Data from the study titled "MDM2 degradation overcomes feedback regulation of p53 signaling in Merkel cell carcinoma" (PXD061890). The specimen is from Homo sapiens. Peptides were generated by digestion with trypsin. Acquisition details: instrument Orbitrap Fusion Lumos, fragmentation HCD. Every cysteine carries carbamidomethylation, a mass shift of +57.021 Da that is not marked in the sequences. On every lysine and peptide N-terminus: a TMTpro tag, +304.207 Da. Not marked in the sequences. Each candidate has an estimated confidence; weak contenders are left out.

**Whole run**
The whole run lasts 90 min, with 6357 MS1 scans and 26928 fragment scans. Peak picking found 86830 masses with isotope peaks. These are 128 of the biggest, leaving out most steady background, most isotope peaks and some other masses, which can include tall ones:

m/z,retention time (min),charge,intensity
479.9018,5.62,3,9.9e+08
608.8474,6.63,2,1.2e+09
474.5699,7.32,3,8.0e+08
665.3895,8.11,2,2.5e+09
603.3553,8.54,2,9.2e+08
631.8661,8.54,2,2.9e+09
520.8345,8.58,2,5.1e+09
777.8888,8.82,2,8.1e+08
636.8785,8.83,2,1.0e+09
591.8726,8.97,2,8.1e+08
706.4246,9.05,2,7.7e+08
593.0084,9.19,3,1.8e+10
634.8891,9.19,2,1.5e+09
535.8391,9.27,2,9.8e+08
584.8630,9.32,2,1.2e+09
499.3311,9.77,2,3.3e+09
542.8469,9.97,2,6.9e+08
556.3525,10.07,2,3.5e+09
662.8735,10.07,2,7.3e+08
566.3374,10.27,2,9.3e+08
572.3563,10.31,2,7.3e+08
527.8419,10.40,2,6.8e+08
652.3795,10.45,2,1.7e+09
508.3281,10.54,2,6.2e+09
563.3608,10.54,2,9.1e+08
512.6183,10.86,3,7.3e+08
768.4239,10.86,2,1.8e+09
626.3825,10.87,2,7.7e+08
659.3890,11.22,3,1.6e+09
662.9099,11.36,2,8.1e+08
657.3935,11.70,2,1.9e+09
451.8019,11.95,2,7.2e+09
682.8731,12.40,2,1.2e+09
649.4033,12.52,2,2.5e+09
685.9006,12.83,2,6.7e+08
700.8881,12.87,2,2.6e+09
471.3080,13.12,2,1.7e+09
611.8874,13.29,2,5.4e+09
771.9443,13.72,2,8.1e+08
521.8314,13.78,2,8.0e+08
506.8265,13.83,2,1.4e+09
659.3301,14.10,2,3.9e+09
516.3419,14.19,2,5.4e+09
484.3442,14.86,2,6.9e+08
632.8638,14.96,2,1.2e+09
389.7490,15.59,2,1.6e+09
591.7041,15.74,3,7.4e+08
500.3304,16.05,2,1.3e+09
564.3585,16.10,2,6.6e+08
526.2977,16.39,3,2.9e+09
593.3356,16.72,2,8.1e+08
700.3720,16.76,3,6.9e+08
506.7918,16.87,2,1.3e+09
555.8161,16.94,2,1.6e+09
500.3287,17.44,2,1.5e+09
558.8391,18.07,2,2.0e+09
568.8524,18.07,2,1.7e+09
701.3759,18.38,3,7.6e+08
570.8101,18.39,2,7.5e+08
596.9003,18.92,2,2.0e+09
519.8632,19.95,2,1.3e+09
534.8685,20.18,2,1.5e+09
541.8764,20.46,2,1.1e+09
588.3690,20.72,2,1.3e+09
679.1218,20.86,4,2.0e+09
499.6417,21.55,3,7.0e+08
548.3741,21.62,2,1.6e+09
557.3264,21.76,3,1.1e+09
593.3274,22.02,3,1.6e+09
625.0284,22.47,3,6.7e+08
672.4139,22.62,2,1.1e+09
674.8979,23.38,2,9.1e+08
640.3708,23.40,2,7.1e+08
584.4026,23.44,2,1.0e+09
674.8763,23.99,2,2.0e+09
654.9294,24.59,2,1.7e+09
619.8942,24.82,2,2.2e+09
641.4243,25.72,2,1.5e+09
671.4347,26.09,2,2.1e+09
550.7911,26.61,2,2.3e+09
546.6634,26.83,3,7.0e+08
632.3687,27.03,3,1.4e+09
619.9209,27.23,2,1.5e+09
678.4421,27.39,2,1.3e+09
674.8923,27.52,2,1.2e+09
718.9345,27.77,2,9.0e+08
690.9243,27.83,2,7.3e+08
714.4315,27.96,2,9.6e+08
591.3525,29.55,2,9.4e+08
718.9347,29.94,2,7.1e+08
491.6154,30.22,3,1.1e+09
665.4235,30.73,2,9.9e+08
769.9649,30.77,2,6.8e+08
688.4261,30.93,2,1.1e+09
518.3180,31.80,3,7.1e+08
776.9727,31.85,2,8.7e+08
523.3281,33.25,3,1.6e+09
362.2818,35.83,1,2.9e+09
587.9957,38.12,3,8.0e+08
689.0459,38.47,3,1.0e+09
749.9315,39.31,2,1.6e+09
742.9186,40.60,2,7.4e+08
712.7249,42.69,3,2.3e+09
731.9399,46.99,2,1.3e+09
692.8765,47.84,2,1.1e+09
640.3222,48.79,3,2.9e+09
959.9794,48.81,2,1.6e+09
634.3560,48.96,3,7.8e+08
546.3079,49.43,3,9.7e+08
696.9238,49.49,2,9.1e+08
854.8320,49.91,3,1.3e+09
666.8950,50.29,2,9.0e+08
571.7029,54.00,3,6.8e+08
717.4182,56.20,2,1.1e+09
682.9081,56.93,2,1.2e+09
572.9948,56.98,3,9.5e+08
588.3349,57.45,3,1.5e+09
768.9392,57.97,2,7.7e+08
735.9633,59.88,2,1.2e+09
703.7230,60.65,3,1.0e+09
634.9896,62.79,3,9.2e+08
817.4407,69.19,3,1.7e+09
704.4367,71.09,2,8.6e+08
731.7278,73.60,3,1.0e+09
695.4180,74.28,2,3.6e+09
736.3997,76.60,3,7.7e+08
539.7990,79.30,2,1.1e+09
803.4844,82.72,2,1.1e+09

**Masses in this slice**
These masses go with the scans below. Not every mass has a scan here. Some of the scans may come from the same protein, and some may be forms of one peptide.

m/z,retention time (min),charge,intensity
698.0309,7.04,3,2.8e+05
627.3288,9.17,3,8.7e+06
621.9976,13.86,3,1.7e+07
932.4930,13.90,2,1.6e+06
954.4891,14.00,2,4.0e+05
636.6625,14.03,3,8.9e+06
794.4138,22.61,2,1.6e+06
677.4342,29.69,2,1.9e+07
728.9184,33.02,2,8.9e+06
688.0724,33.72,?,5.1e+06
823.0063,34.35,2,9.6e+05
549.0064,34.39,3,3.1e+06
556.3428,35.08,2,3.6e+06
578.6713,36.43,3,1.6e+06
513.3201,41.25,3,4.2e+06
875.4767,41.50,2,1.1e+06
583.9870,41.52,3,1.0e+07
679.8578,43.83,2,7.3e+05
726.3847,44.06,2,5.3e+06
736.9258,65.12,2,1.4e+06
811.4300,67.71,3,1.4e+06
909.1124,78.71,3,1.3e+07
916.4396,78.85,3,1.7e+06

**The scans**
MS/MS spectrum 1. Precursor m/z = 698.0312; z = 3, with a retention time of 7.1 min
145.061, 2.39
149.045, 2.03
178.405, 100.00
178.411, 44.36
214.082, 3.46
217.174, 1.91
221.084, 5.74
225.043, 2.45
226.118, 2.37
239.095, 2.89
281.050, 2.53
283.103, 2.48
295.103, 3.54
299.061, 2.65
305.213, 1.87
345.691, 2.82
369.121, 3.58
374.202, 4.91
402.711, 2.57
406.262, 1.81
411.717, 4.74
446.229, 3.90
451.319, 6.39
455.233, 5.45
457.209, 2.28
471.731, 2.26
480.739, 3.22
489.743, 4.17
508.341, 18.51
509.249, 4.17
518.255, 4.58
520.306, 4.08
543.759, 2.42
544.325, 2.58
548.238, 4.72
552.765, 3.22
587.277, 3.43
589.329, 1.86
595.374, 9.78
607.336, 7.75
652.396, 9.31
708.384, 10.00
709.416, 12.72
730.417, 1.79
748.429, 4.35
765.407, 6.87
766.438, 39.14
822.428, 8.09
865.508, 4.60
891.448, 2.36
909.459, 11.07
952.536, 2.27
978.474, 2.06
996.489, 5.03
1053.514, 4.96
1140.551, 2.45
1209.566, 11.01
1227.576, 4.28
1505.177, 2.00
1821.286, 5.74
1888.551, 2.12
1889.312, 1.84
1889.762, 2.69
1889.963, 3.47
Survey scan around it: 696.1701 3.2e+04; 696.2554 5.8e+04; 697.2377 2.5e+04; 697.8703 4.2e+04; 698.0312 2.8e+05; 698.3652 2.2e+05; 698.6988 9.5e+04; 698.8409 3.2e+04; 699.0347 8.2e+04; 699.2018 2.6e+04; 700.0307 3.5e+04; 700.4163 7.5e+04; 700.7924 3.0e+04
Top hit: TNSTGGSSGSSVGGGSGK
Conf.: 99%
Source protein: ELKS/Rab6-interacting/CAST family member 1 (ERC1, Q8IUD2)
Fragment assignments:
internal GS 145.06
whole tag 305.21
b1 406.26
y1 451.32
y2 508.34
b2 520.31
b3-18 589.33
y3 595.37
b3 607.34
y4 652.40
b4 708.38
y5 709.42
y6-18 748.43
b5 765.41
y6 766.44
b6 822.43
y7 865.51
b7-18 891.45
b7 909.46
y8 952.54
b8-18 978.47
b8 996.49
b9 1053.51
b10 1140.55
b11-18 1209.57
b11 1227.58

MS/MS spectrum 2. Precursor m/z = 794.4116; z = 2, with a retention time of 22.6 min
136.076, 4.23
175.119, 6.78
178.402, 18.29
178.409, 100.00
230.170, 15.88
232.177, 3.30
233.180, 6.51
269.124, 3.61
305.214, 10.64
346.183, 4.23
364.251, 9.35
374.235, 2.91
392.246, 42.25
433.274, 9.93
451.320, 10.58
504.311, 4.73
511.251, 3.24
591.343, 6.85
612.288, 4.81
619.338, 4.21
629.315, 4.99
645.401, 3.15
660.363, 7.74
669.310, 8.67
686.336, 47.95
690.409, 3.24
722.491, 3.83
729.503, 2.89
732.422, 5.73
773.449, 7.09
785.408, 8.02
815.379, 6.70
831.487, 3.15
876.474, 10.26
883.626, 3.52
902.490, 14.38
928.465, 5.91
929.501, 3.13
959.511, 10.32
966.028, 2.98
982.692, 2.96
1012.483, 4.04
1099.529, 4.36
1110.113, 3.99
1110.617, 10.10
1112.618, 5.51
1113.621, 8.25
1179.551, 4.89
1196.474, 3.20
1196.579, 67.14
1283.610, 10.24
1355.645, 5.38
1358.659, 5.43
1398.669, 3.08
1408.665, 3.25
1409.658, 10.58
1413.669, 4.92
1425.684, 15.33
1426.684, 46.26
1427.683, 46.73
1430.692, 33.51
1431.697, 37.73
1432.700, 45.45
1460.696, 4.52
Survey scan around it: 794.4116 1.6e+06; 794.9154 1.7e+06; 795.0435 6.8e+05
Top hit: SPGNLEGPWGGGR
Conf.: 99%
Source protein: Putative GTP-binding protein 6 (GTPBP6, O43824)
Fragment assignments:
y1 175.12
internal PGN 269.12
whole tag 305.21
y4 346.18
a1 364.25
b1 392.25
internal PGNLE 511.25
y6-17 612.29
y6 629.32
b4 660.36
y7-17 669.31
y7 686.34
b5 773.45
precursor-18^2 785.41
y8 815.38
b6 902.49
y9 928.47
b7 959.51
y11 1099.53
y12-17 1179.55
y12 1196.58

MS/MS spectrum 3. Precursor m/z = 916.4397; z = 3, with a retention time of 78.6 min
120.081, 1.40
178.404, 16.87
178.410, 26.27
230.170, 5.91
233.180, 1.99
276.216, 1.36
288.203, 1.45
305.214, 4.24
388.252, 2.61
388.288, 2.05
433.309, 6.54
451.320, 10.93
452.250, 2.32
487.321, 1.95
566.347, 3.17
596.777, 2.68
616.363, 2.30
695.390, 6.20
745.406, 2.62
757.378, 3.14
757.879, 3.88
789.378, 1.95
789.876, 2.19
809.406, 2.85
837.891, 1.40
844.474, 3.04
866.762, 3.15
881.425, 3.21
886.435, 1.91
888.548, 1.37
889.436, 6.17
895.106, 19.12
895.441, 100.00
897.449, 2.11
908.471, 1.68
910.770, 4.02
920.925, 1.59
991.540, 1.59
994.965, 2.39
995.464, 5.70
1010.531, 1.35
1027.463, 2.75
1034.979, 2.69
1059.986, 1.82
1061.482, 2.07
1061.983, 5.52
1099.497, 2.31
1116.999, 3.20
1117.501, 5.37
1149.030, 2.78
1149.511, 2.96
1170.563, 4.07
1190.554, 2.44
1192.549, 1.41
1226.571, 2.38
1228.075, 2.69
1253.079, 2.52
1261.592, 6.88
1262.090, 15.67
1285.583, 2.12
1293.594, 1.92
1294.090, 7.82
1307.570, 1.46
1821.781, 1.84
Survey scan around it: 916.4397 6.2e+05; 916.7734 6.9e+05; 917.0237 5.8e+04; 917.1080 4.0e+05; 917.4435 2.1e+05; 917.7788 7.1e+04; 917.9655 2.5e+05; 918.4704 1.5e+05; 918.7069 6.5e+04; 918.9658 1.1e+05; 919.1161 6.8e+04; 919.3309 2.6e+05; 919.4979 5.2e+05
Top hit: M[Oxidation]VEEVFSNAIDCLSDEDK with a sodium ion in place of a proton (+21.982 Da) (unlocalised)
Conf.: 40%
Source protein: Exosome RNA helicase MTR4 (MTREX, P42285), if the peptide is right
Fragment assignments:
imm(F) 120.08
whole tag 305.21
y1-18 433.31
y1 451.32
b1 452.25
b2-64 487.32
y2 566.35
b3-64 616.36
y3 695.39
b4-64 745.41
b4 809.41
b5-64 844.47
precursor-64^3 895.11
y5 897.45
b5 908.47
precursor-17^3 910.77
b6-64 991.54
y6 1010.53
y7 1170.56
y8 1307.57

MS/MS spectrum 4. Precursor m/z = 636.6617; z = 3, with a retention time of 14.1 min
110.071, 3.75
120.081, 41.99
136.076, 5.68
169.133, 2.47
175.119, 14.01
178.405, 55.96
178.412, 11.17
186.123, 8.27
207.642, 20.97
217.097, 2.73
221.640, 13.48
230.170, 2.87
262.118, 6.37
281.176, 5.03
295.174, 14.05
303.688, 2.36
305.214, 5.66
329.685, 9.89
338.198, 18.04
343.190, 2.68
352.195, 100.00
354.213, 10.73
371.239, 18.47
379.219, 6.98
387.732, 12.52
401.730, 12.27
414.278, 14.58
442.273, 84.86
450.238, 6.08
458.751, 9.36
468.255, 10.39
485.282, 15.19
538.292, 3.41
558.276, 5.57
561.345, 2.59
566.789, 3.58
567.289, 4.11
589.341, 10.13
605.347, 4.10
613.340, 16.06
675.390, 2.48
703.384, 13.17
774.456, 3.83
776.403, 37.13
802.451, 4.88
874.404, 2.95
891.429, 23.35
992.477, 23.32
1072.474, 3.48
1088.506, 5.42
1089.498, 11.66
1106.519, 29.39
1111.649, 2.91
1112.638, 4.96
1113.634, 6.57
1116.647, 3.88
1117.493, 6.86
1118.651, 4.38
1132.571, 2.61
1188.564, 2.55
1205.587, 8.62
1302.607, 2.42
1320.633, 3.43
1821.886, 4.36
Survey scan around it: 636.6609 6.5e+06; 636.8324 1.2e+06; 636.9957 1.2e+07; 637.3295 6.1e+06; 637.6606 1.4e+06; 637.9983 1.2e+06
Top hit: HFNVNTDYQNPVR
Conf.: 99%
Source protein: Tudor domain-containing protein 3 (TDRD3, Q9H7E2)
Fragment assignments:
imm(H) 110.07
imm(F) 120.08
imm(Y) 136.08
y1 175.12
y3^2 186.12
b1^2 221.64
internal FN 262.12
b2^2 295.17
whole tag 305.21
b3-18^2 343.19
b3^2 352.20
y3-17 354.21
y3 371.24
b4^2 401.73
a1 414.28
b1 442.27
b5-17^2 450.24
b5^2 458.75
y4-17 468.26
y4 485.28
b7-17^2 558.28
a2 561.35
b7^2 566.79
b7^2+i 567.29
b2 589.34
y5 613.34
a3 675.39
b3 703.38
a4 774.46
y6 776.40
b4 802.45
y7-17 874.40
y7 891.43
y8 992.48
y9-18 1088.51
y9-17 1089.50
y9 1106.52
b7 1132.57
y10-17 1188.56
y10 1205.59
y11-17 1302.61

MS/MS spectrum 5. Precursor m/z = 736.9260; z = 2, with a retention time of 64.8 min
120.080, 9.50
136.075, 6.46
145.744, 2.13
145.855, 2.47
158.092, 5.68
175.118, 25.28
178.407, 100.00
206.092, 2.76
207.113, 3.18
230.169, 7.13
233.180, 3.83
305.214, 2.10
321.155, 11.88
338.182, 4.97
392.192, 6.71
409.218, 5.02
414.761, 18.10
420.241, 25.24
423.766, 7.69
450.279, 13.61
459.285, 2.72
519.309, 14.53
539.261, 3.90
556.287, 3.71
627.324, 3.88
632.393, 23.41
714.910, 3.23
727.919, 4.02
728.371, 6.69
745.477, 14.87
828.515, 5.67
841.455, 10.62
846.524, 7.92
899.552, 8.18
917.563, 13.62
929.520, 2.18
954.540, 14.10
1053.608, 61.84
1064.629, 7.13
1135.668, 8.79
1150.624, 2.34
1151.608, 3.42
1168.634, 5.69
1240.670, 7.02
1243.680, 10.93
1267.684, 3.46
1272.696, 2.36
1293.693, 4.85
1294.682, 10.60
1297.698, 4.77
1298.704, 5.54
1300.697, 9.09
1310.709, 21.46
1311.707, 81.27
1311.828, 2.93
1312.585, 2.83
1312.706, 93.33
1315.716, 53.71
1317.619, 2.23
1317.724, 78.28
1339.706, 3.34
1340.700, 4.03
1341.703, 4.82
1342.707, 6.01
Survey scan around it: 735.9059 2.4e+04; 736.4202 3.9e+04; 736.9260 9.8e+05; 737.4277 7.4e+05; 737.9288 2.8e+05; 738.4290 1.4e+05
Top hit: DVLLTAFAYR
Conf.: 99%
Source protein: Fanconi anemia group G protein (FANCG, O15287)
Fragment assignments:
imm(F) 120.08
imm(Y) 136.08
y1-17 158.09
y1 175.12
whole tag 305.21
y2-17 321.16
y2 338.18
y3-17 392.19
y3 409.22
b1 420.24
b2 519.31
y4-17 539.26
y4 556.29
y5 627.32
b3 632.39
precursor-18^2 727.92
y6 728.37
b4 745.48
b5-18 828.52
y7 841.46
b5 846.52
b6-18 899.55
b6 917.56
y8 954.54
y9 1053.61
b7 1064.63
b8 1135.67

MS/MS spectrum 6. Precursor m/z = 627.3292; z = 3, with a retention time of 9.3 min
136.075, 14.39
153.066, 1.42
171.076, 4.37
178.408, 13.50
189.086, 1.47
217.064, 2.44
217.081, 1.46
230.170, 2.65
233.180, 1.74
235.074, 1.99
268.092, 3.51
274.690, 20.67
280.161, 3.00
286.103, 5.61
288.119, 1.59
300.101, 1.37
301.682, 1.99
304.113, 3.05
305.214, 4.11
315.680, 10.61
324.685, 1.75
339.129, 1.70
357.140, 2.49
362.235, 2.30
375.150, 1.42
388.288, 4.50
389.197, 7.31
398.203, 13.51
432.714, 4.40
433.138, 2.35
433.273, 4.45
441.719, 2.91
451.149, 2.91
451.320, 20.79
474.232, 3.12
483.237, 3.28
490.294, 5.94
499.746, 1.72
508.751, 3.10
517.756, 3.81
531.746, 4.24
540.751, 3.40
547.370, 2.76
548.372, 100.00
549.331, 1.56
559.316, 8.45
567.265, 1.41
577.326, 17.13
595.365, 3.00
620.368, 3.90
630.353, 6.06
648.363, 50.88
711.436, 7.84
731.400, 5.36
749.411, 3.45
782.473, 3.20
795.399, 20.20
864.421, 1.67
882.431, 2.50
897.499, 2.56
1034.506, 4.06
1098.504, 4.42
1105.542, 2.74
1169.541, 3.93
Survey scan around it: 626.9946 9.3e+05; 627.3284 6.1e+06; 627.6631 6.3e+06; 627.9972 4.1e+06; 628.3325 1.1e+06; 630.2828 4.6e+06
Top hit: GAGSAM[Oxidation]STDAYPK
Conf.: 99%
Source protein: Synaptosomal-associated protein 29 (SNAP29, O95721)
Fragment assignments:
imm(Y) 136.08
internal ST-18 171.08
internal ST 189.09
internal M[Oxidation]S-18 217.06
internal TD 217.08
internal M[Oxidation]S 235.07
y2^2 274.69
internal STD-18 286.10
internal TDA 288.12
internal STD 304.11
whole tag 305.21
b1 362.24
internal STDA 375.15
b2 433.27
internal M[Oxidation]STD 451.15
y1 451.32
y11^3 483.24
b3 490.29
y2 548.37
a4 549.33
b4-18 559.32
b4 577.33
a5 620.37
b5-18 630.35
b5 648.36
y3 711.44
b6-64 731.40
y4 782.47
b6 795.40
b7-18 864.42
b7 882.43
y5 897.50
b9-64 1034.51
b9 1098.50
b10-64 1105.54
b10 1169.54

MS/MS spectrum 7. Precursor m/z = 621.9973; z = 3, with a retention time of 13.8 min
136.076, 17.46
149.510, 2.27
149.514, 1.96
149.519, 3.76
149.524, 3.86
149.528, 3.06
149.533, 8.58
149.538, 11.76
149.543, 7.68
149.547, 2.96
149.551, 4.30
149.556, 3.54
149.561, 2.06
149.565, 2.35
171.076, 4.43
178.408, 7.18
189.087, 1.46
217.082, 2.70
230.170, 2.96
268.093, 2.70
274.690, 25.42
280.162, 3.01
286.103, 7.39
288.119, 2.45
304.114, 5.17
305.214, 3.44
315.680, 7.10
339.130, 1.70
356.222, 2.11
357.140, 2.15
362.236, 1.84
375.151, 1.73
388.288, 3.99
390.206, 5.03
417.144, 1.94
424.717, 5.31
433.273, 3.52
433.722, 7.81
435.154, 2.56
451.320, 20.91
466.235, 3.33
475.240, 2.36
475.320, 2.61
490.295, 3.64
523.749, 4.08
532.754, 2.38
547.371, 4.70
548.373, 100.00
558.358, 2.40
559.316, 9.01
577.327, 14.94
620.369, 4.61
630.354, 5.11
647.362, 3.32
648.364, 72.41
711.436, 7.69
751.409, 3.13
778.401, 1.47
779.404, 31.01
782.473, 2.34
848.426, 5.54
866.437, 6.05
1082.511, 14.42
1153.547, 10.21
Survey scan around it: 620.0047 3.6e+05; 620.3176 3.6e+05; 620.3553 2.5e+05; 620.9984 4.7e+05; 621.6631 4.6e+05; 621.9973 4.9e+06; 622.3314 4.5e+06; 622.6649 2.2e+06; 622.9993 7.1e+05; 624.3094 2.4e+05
Relative to scan 6, this peptide measures about 16.00 Da lighter. The peaks in common include scan 6's b3, b4, b5, y1, y2, y2^2, y3 and y4. Moved by the same mass: that scan's b6 to 779.40, b7 to 866.44, b9 to 1082.51, b10 to 1153.55.
Top hit: GAGSAMSTDAYPK
Conf.: 99%
Source protein: Synaptosomal-associated protein 29 (SNAP29, O95721)
Fragment assignments:
imm(Y) 136.08
internal ST-18 171.08
internal ST 189.09
internal TD 217.08
y2^2 274.69
internal STD-18 286.10
internal TDA 288.12
internal STD 304.11
whole tag 305.21
y3^2 356.22
b1 362.24
internal STDA 375.15
b2 433.27
internal MSTD 435.15
y1 451.32
b3 490.30
y2 548.37
b4-18 559.32
b4 577.33
a5 620.37
b5-18 630.35
b5 648.36
y3 711.44
a6 751.41
b6 779.40
y4 782.47
b7-18 848.43
b7 866.44
b9 1082.51
b10 1153.55

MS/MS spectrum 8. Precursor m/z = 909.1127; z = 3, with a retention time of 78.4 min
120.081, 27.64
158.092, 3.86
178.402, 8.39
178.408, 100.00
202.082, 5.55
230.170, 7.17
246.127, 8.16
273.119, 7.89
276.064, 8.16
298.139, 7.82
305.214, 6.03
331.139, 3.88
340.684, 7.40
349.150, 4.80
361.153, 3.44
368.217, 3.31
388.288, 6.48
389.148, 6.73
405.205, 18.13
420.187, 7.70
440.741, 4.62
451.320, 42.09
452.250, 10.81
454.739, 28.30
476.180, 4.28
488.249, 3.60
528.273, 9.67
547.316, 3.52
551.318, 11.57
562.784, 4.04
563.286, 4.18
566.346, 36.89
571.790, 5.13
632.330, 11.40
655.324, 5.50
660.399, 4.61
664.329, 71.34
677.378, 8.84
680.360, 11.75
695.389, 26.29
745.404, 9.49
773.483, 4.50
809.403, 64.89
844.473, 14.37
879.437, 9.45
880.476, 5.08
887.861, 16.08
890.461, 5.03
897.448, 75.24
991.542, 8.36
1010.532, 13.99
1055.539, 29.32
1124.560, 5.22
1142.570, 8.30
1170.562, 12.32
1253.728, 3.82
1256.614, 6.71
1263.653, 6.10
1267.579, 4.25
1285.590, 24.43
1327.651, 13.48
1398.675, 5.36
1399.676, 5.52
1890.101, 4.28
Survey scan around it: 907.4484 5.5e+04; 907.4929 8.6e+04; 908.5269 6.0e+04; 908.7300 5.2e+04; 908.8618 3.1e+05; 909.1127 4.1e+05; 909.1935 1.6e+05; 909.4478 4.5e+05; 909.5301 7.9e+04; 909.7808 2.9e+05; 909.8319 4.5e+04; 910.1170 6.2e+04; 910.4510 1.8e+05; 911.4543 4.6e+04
Top hit: M[Oxidation]VEEVFSNAIDCLSDEDK
Conf.: 99%
Source protein: Exosome RNA helicase MTR4 (MTREX, P42285)
Fragment assignments:
imm(F) 120.08
internal SN 202.08
internal SNA 273.12
internal DC 276.06
whole tag 305.21
internal FSN-18 331.14
internal FSN 349.15
internal CLS 361.15
internal IDC 389.15
internal FSNA 420.19
y1 451.32
b1 452.25
internal DCLS 476.18
b2 551.32
y2 566.35
y3-18 677.38
b3 680.36
y3 695.39
b4-64 745.40
b4 809.40
b5-64 844.47
y5-18 879.44
b5-18 890.46
y5 897.45
b6-64 991.54
y6 1010.53
b6 1055.54
b7-18 1124.56
b7 1142.57
y7 1170.56
b8 1256.61
b9-64 1263.65
y8-18 1267.58
y8 1285.59
b9 1327.65
y9 1398.68
y9+i 1399.68

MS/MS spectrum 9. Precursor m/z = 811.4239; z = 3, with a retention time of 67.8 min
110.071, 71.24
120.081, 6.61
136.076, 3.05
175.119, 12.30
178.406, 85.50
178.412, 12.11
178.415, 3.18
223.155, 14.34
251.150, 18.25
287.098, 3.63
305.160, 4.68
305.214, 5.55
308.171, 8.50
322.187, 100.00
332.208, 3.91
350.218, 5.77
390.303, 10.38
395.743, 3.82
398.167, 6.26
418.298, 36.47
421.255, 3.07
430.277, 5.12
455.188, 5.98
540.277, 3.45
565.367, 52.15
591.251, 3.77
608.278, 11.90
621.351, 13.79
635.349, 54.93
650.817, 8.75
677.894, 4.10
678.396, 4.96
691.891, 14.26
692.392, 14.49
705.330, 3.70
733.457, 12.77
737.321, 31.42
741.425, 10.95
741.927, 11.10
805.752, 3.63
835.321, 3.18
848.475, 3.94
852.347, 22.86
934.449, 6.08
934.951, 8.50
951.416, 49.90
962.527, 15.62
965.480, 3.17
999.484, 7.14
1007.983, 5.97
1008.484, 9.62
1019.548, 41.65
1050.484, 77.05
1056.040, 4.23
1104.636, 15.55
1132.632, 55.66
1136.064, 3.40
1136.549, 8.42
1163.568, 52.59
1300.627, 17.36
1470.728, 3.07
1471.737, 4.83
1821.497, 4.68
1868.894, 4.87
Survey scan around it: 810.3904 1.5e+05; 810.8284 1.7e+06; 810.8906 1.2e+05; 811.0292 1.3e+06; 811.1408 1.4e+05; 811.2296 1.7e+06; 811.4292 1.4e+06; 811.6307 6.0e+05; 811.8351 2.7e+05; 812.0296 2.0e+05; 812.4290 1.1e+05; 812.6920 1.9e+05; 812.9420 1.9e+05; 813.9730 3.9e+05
Top hit: IFPAGGDGLHLVVDENGDFR
Conf.: 99%
Source protein: Exosome RNA helicase MTR4 (MTREX, P42285)
Fragment assignments:
imm(H) 110.07
imm(F) 120.08
y1 175.12
internal LH-28 223.16
internal LH 251.15
internal NGD 287.10
y2-17 305.16
whole tag 305.21
internal GLH 308.17
y2 322.19
internal HLV 350.22
a1 390.30
internal PAGGD 398.17
b1 418.30
internal GLHL 421.26
internal PAGGDG 455.19
b2 565.37
y5-17 591.25
y5 608.28
b10^2 635.35
y11^2 650.82
b11^2 691.89
b11^2+i 692.39
b4 733.46
y6 737.32
b12^2 741.43
b12^2+i 741.93
precursor-17^3 805.75
y7-17 835.32
b14^2 848.48
y7 852.35
y18^2 934.45
y18^2+i 934.95
y8 951.42
b7 962.53
y19^2 1007.98
y19^2+i 1008.48
b8 1019.55
y9 1050.48
b18^2 1056.04
a9 1104.64
b9 1132.63
y10 1163.57
y11 1300.63
y13 1470.73
y13+i 1471.74

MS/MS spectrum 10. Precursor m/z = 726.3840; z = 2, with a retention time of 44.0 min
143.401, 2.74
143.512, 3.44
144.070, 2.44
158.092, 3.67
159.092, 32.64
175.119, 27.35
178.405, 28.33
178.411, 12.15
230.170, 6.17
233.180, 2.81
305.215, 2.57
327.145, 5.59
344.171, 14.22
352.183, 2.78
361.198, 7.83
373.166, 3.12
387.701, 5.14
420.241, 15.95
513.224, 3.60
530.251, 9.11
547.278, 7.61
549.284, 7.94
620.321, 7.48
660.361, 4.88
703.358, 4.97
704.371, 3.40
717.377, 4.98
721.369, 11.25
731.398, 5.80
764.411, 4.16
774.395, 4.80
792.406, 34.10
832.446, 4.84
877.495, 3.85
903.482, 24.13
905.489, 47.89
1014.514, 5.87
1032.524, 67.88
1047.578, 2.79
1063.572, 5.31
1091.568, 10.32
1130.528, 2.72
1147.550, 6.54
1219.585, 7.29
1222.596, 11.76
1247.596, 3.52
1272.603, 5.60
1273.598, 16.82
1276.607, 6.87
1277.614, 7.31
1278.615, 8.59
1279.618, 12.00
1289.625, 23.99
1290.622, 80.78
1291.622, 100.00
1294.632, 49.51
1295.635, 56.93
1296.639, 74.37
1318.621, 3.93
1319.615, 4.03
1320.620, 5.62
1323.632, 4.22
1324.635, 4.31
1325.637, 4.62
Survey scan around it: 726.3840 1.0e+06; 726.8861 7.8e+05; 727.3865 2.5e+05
Top hit: DEATALWWR
Conf.: 99%
Source protein: Fanconi anemia group G protein (FANCG, O15287)
Fragment assignments:
y1-17 158.09
imm(W) 159.09
y1 175.12
whole tag 305.22
y2-17 344.17
y2 361.20
b1 420.24
y3-17 530.25
y3 547.28
b2 549.28
b3 620.32
y4 660.36
b4-18 703.36
precursor-18^2 717.38
b4 721.37
y5 731.40
a5 764.41
b5-18 774.40
b5 792.41
y6 832.45
a6 877.50
y7 903.48
b6 905.49
y8-18 1014.51
y8 1032.52
a7 1063.57
b7 1091.57

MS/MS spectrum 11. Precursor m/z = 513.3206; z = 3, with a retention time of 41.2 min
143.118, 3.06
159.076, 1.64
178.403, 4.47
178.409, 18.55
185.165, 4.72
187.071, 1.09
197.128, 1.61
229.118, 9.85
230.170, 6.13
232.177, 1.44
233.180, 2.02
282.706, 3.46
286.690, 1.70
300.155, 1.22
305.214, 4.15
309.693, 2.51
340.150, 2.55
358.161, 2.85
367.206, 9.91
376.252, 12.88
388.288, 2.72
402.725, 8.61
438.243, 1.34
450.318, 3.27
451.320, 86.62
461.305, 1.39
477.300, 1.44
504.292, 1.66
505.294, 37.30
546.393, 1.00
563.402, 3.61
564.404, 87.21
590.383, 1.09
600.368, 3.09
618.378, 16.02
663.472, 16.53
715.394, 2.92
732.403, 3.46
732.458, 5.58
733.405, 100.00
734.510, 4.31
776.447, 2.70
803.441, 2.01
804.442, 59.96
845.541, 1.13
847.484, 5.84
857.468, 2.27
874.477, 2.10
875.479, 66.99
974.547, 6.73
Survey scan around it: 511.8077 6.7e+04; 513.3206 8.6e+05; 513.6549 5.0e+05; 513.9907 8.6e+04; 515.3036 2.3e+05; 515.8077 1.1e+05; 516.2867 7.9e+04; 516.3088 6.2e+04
Top hit: AELDAAVLK
Conf.: 99%
Source protein: Putative GTP-binding protein 6 (GTPBP6, O43824)
Fragment assignments:
internal DA-28 159.08
internal DA 187.07
internal LD 229.12
y2^2 282.71
internal LDA 300.16
whole tag 305.21
internal ELD-18 340.15
internal ELD 358.16
b1 376.25
y1 451.32
a2 477.30
b2 505.29
y2-18 546.39
y2 564.40
a3 590.38
b3-18 600.37
b3 618.38
y3 663.47
b4-18 715.39
b4 733.41
y4 734.51
a5 776.45
b5 804.44
a6 847.48
b6-18 857.47
b6 875.48
b7 974.55

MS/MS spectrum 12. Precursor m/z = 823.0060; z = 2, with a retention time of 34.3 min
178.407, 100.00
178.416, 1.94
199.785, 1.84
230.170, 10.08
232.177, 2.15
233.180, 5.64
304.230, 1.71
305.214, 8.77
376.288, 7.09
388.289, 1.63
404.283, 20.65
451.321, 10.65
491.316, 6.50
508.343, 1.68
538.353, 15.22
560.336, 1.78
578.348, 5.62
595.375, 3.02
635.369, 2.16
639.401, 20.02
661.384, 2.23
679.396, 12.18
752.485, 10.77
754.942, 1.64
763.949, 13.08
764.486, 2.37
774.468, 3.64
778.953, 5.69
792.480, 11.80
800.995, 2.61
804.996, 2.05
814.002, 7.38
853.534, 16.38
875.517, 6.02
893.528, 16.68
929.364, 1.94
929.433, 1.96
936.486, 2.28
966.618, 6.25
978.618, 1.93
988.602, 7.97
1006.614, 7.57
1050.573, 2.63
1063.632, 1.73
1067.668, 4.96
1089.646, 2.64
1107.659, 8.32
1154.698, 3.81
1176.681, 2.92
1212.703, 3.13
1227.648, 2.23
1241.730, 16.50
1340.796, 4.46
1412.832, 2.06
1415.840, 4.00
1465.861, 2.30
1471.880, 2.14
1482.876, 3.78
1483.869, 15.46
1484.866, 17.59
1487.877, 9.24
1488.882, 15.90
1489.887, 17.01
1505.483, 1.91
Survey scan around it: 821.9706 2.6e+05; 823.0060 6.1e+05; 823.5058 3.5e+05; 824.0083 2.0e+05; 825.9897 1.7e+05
Top hit: VSSTLTLTSK
Conf.: 99%
Source protein: Ferry endosomal RAB5 effector complex subunit 3 (FERRY3, Q9NQ89)
Fragment assignments:
whole tag 305.21
a1 376.29
b1 404.28
y1 451.32
b2 491.32
y2 538.35
b3-18 560.34
b3 578.35
y3 639.40
b4-18 661.38
b4 679.40
y4 752.49
a5 764.49
b5-18 774.47
b5 792.48
precursor-18^2 814.00
y5 853.53
b6-18 875.52
b6 893.53
y6 966.62
a7 978.62
b7-18 988.60
b7 1006.61
y7 1067.67
b8-18 1089.65
b8 1107.66
y8 1154.70
b9-18 1176.68
y9 1241.73

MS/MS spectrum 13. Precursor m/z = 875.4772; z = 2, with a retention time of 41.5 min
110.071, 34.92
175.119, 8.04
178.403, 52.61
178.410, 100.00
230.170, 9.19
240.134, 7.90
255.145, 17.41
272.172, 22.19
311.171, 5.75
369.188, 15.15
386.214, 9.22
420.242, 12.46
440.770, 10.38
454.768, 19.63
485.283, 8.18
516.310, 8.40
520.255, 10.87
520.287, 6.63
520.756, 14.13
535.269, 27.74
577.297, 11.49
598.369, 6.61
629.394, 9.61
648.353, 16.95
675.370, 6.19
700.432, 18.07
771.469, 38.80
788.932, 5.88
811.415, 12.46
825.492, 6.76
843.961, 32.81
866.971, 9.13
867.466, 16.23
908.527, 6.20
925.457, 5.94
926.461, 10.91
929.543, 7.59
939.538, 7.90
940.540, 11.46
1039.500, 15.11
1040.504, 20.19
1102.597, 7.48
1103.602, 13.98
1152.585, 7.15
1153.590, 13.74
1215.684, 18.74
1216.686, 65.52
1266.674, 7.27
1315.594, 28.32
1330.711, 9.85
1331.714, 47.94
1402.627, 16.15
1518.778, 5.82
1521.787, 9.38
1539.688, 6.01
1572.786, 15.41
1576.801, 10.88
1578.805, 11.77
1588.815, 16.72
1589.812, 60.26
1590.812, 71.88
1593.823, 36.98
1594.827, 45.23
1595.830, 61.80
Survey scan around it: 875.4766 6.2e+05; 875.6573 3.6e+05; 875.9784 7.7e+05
Top hit: DDLYNNLIVNPR
Conf.: 99%
Source protein: Arginase-2, mitochondrial (ARG2, P78540)
Fragment assignments:
y1 175.12
y2-17 255.15
y2 272.17
y3-17 369.19
y3 386.21
b1 420.24
y4 485.28
b2 535.27
y5 598.37
b3 648.35
b4 811.42
y7 825.49
precursor-17^2 866.97
precursor-17^2+i 867.47
b5 925.46
y8 939.54
b6 1039.50
y9 1102.60
b7 1152.59
y10 1215.68
y11 1330.71

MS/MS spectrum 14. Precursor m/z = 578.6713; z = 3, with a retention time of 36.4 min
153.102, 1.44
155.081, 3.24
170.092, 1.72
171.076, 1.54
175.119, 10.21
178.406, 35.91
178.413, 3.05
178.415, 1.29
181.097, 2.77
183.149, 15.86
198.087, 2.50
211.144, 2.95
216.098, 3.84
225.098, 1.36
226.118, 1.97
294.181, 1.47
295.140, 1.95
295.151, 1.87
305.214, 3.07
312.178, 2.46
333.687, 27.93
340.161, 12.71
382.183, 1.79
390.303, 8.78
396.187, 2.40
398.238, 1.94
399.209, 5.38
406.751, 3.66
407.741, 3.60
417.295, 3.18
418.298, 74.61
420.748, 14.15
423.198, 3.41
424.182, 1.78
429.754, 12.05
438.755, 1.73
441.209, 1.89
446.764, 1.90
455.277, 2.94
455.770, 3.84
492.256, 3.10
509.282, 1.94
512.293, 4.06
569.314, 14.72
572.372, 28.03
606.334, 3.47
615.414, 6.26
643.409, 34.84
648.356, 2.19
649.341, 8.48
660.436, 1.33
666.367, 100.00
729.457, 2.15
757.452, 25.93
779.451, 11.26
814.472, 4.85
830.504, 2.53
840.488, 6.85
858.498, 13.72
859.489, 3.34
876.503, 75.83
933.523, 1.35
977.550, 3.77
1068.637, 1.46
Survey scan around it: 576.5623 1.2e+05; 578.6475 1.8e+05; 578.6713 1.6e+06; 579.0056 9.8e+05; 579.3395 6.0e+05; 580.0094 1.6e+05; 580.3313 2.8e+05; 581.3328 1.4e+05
Top hit: LPGANTPLPGLSHR
Conf.: 99%
Source protein: PHD finger protein 12 (PHF12, Q96QT6)
Fragment assignments:
internal PG 155.08
y1 175.12
internal PL-28 183.15
internal NT-18 198.09
internal PL 211.14
internal NT 216.10
internal SH 225.10
internal PGA 226.12
y2-17 295.15
whole tag 305.21
y2 312.18
y6^2 333.69
internal PGAN 340.16
y3-17 382.18
a1 390.30
y3 399.21
b1 418.30
y8-18^2 429.75
y8^2 438.76
internal PGANT 441.21
internal PGLSH 492.26
y4 512.29
y5 569.31
b3 572.37
a4 615.41
b4 643.41
y6-18 648.36
y6-17 649.34
y6 666.37
a5 729.46
b5 757.45
y7 779.45
a6 830.50
b6-18 840.49
b6 858.50
y8 876.50
y9 977.55
b8 1068.64

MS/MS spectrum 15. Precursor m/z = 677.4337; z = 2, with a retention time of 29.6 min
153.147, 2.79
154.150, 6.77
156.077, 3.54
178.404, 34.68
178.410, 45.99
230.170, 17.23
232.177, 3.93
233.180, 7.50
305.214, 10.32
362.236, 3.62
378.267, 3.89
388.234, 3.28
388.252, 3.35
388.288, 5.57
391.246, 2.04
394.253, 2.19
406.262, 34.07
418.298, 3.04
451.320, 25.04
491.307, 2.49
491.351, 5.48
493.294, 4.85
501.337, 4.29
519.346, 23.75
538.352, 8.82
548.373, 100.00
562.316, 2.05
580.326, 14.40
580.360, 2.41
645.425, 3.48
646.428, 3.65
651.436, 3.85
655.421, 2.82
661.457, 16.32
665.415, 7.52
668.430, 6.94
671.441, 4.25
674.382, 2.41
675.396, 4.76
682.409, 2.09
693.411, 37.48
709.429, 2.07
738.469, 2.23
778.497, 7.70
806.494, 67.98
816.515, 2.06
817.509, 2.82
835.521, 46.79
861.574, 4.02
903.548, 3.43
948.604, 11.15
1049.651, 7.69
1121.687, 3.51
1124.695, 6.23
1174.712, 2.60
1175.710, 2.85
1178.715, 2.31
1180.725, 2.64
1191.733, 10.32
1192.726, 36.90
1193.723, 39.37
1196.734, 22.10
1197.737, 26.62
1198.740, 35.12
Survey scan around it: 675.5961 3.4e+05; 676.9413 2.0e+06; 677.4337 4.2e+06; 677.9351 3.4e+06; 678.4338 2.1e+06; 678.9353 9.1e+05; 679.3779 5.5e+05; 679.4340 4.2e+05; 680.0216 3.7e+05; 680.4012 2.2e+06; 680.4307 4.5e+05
Top hit: TSSLLPK
Conf.: 99%
Source protein: Fanconi anemia group G protein (FANCG, O15287) (or a close relative)
Fragment assignments:
whole tag 305.21
a1 378.27
b1 406.26
y1 451.32
b2 493.29
y2 548.37
b3-18 562.32
b3 580.33
y3 661.46
a4 665.42
precursor-18^2 668.43
b4-18 675.40
b4 693.41
a5 778.50
b5 806.49
y5 861.57
b6 903.55
y6 948.60

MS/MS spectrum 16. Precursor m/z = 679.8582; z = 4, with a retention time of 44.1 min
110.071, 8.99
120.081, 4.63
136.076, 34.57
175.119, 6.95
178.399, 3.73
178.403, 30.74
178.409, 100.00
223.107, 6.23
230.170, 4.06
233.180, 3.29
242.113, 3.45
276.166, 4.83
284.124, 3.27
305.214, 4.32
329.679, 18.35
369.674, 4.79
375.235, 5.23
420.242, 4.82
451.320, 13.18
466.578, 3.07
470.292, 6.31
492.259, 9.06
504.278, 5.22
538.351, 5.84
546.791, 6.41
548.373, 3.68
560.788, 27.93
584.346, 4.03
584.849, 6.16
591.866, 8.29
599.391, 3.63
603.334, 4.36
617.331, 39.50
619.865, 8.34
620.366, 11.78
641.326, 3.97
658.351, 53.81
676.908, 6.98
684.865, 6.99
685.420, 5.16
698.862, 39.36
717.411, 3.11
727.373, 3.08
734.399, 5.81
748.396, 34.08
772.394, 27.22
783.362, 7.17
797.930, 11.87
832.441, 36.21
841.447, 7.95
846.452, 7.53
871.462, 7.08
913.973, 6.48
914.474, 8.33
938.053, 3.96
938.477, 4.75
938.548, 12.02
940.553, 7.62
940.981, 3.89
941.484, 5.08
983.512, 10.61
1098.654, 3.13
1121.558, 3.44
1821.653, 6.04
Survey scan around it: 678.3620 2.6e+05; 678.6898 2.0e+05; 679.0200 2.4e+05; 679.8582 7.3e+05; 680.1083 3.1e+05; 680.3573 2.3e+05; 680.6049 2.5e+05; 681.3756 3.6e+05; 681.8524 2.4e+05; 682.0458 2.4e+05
Top hit: DSPLEHHLYVVSYVNPGEVTR isolated at M+1
Conf.: 99%
Source protein: Dipeptidyl peptidase 8 (DPP8, Q6V1X1)
Fragment assignments:
imm(H) 110.07
imm(Y) 136.08
y1 175.12
y2 276.17
internal PGE 284.12
whole tag 305.21
y6^2 329.68
y3 375.24
b1 420.24
b6^2 492.26
y4 504.28
b7^2 560.79
b8^2 617.33
y6-17 641.33
y6 658.35
b9^2 698.86
b4 717.41
b10^2 748.40
y7 772.39
b11^2 797.93
b12-18^2 832.44
b12^2 841.45
b5 846.45
y8 871.46
b13-18^2 913.97
b13-18^2+i 914.47
b6 983.51
y10 1121.56

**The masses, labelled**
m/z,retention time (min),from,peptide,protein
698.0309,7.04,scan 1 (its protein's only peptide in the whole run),TNSTGGSSGSSVGGGSGK,ERC1 (rests on one peptide)
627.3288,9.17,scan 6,GAGSAM[Oxidation]STDAYPK,SNAP29
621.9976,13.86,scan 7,GAGSAMSTDAYPK,SNAP29
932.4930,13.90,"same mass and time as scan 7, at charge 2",GAGSAMSTDAYPK,SNAP29
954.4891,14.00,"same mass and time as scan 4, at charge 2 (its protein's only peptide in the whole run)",HFNVNTDYQNPVR,TDRD3 (rests on one peptide)
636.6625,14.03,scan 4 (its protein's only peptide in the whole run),HFNVNTDYQNPVR,TDRD3 (rests on one peptide)
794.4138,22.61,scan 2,SPGNLEGPWGGGR,GTPBP6
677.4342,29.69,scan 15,TSSLLPK,FANCG (or a close relative)
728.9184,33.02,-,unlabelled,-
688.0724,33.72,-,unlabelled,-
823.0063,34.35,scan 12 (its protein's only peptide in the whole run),VSSTLTLTSK,FERRY3 (rests on one peptide)
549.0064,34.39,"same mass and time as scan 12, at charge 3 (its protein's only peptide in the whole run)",VSSTLTLTSK,FERRY3 (rests on one peptide)
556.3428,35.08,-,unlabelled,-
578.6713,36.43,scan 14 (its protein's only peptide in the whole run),LPGANTPLPGLSHR,PHF12 (rests on one peptide)
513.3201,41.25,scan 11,AELDAAVLK,GTPBP6
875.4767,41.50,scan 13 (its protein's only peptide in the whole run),DDLYNNLIVNPR,ARG2 (rests on one peptide)
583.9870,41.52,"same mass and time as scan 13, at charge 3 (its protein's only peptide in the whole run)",DDLYNNLIVNPR,ARG2 (rests on one peptide)
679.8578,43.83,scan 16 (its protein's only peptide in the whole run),DSPLEHHLYVVSYVNPGEVTR isolated at M+1,DPP8 (rests on one peptide)
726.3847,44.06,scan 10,DEATALWWR,FANCG
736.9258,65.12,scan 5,DVLLTAFAYR,FANCG
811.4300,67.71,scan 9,IFPAGGDGLHLVVDENGDFR,MTREX
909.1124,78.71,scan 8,M[Oxidation]VEEVFSNAIDCLSDEDK,MTREX
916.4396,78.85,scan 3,M[Oxidation]VEEVFSNAIDCLSDEDK + a sodium ion in place of a proton (+21.982 Da) (site open) (only a guess),"MTREX, if the peptide is right"

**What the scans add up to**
- Scans 2 and 11: 2 peptides of Putative GTP-binding protein 6 (GTPBP6, O43824). These scans cover residues 43-55 and 449-457 of its 516 residues.
- Scans 5, 10 and 15: 3 peptides of Fanconi anemia group G protein (FANCG, O15287). These scans cover residues 205-214, 424-430 and 565-573 of its 622 residues. 1 of the peptides could also come from a close relative.
- Scans 8 and 9: 2 peptides of Exosome RNA helicase MTR4 (MTREX, P42285). These scans cover residues 320-339 and 419-436 of its 1042 residues. Scan 3 may belong here too.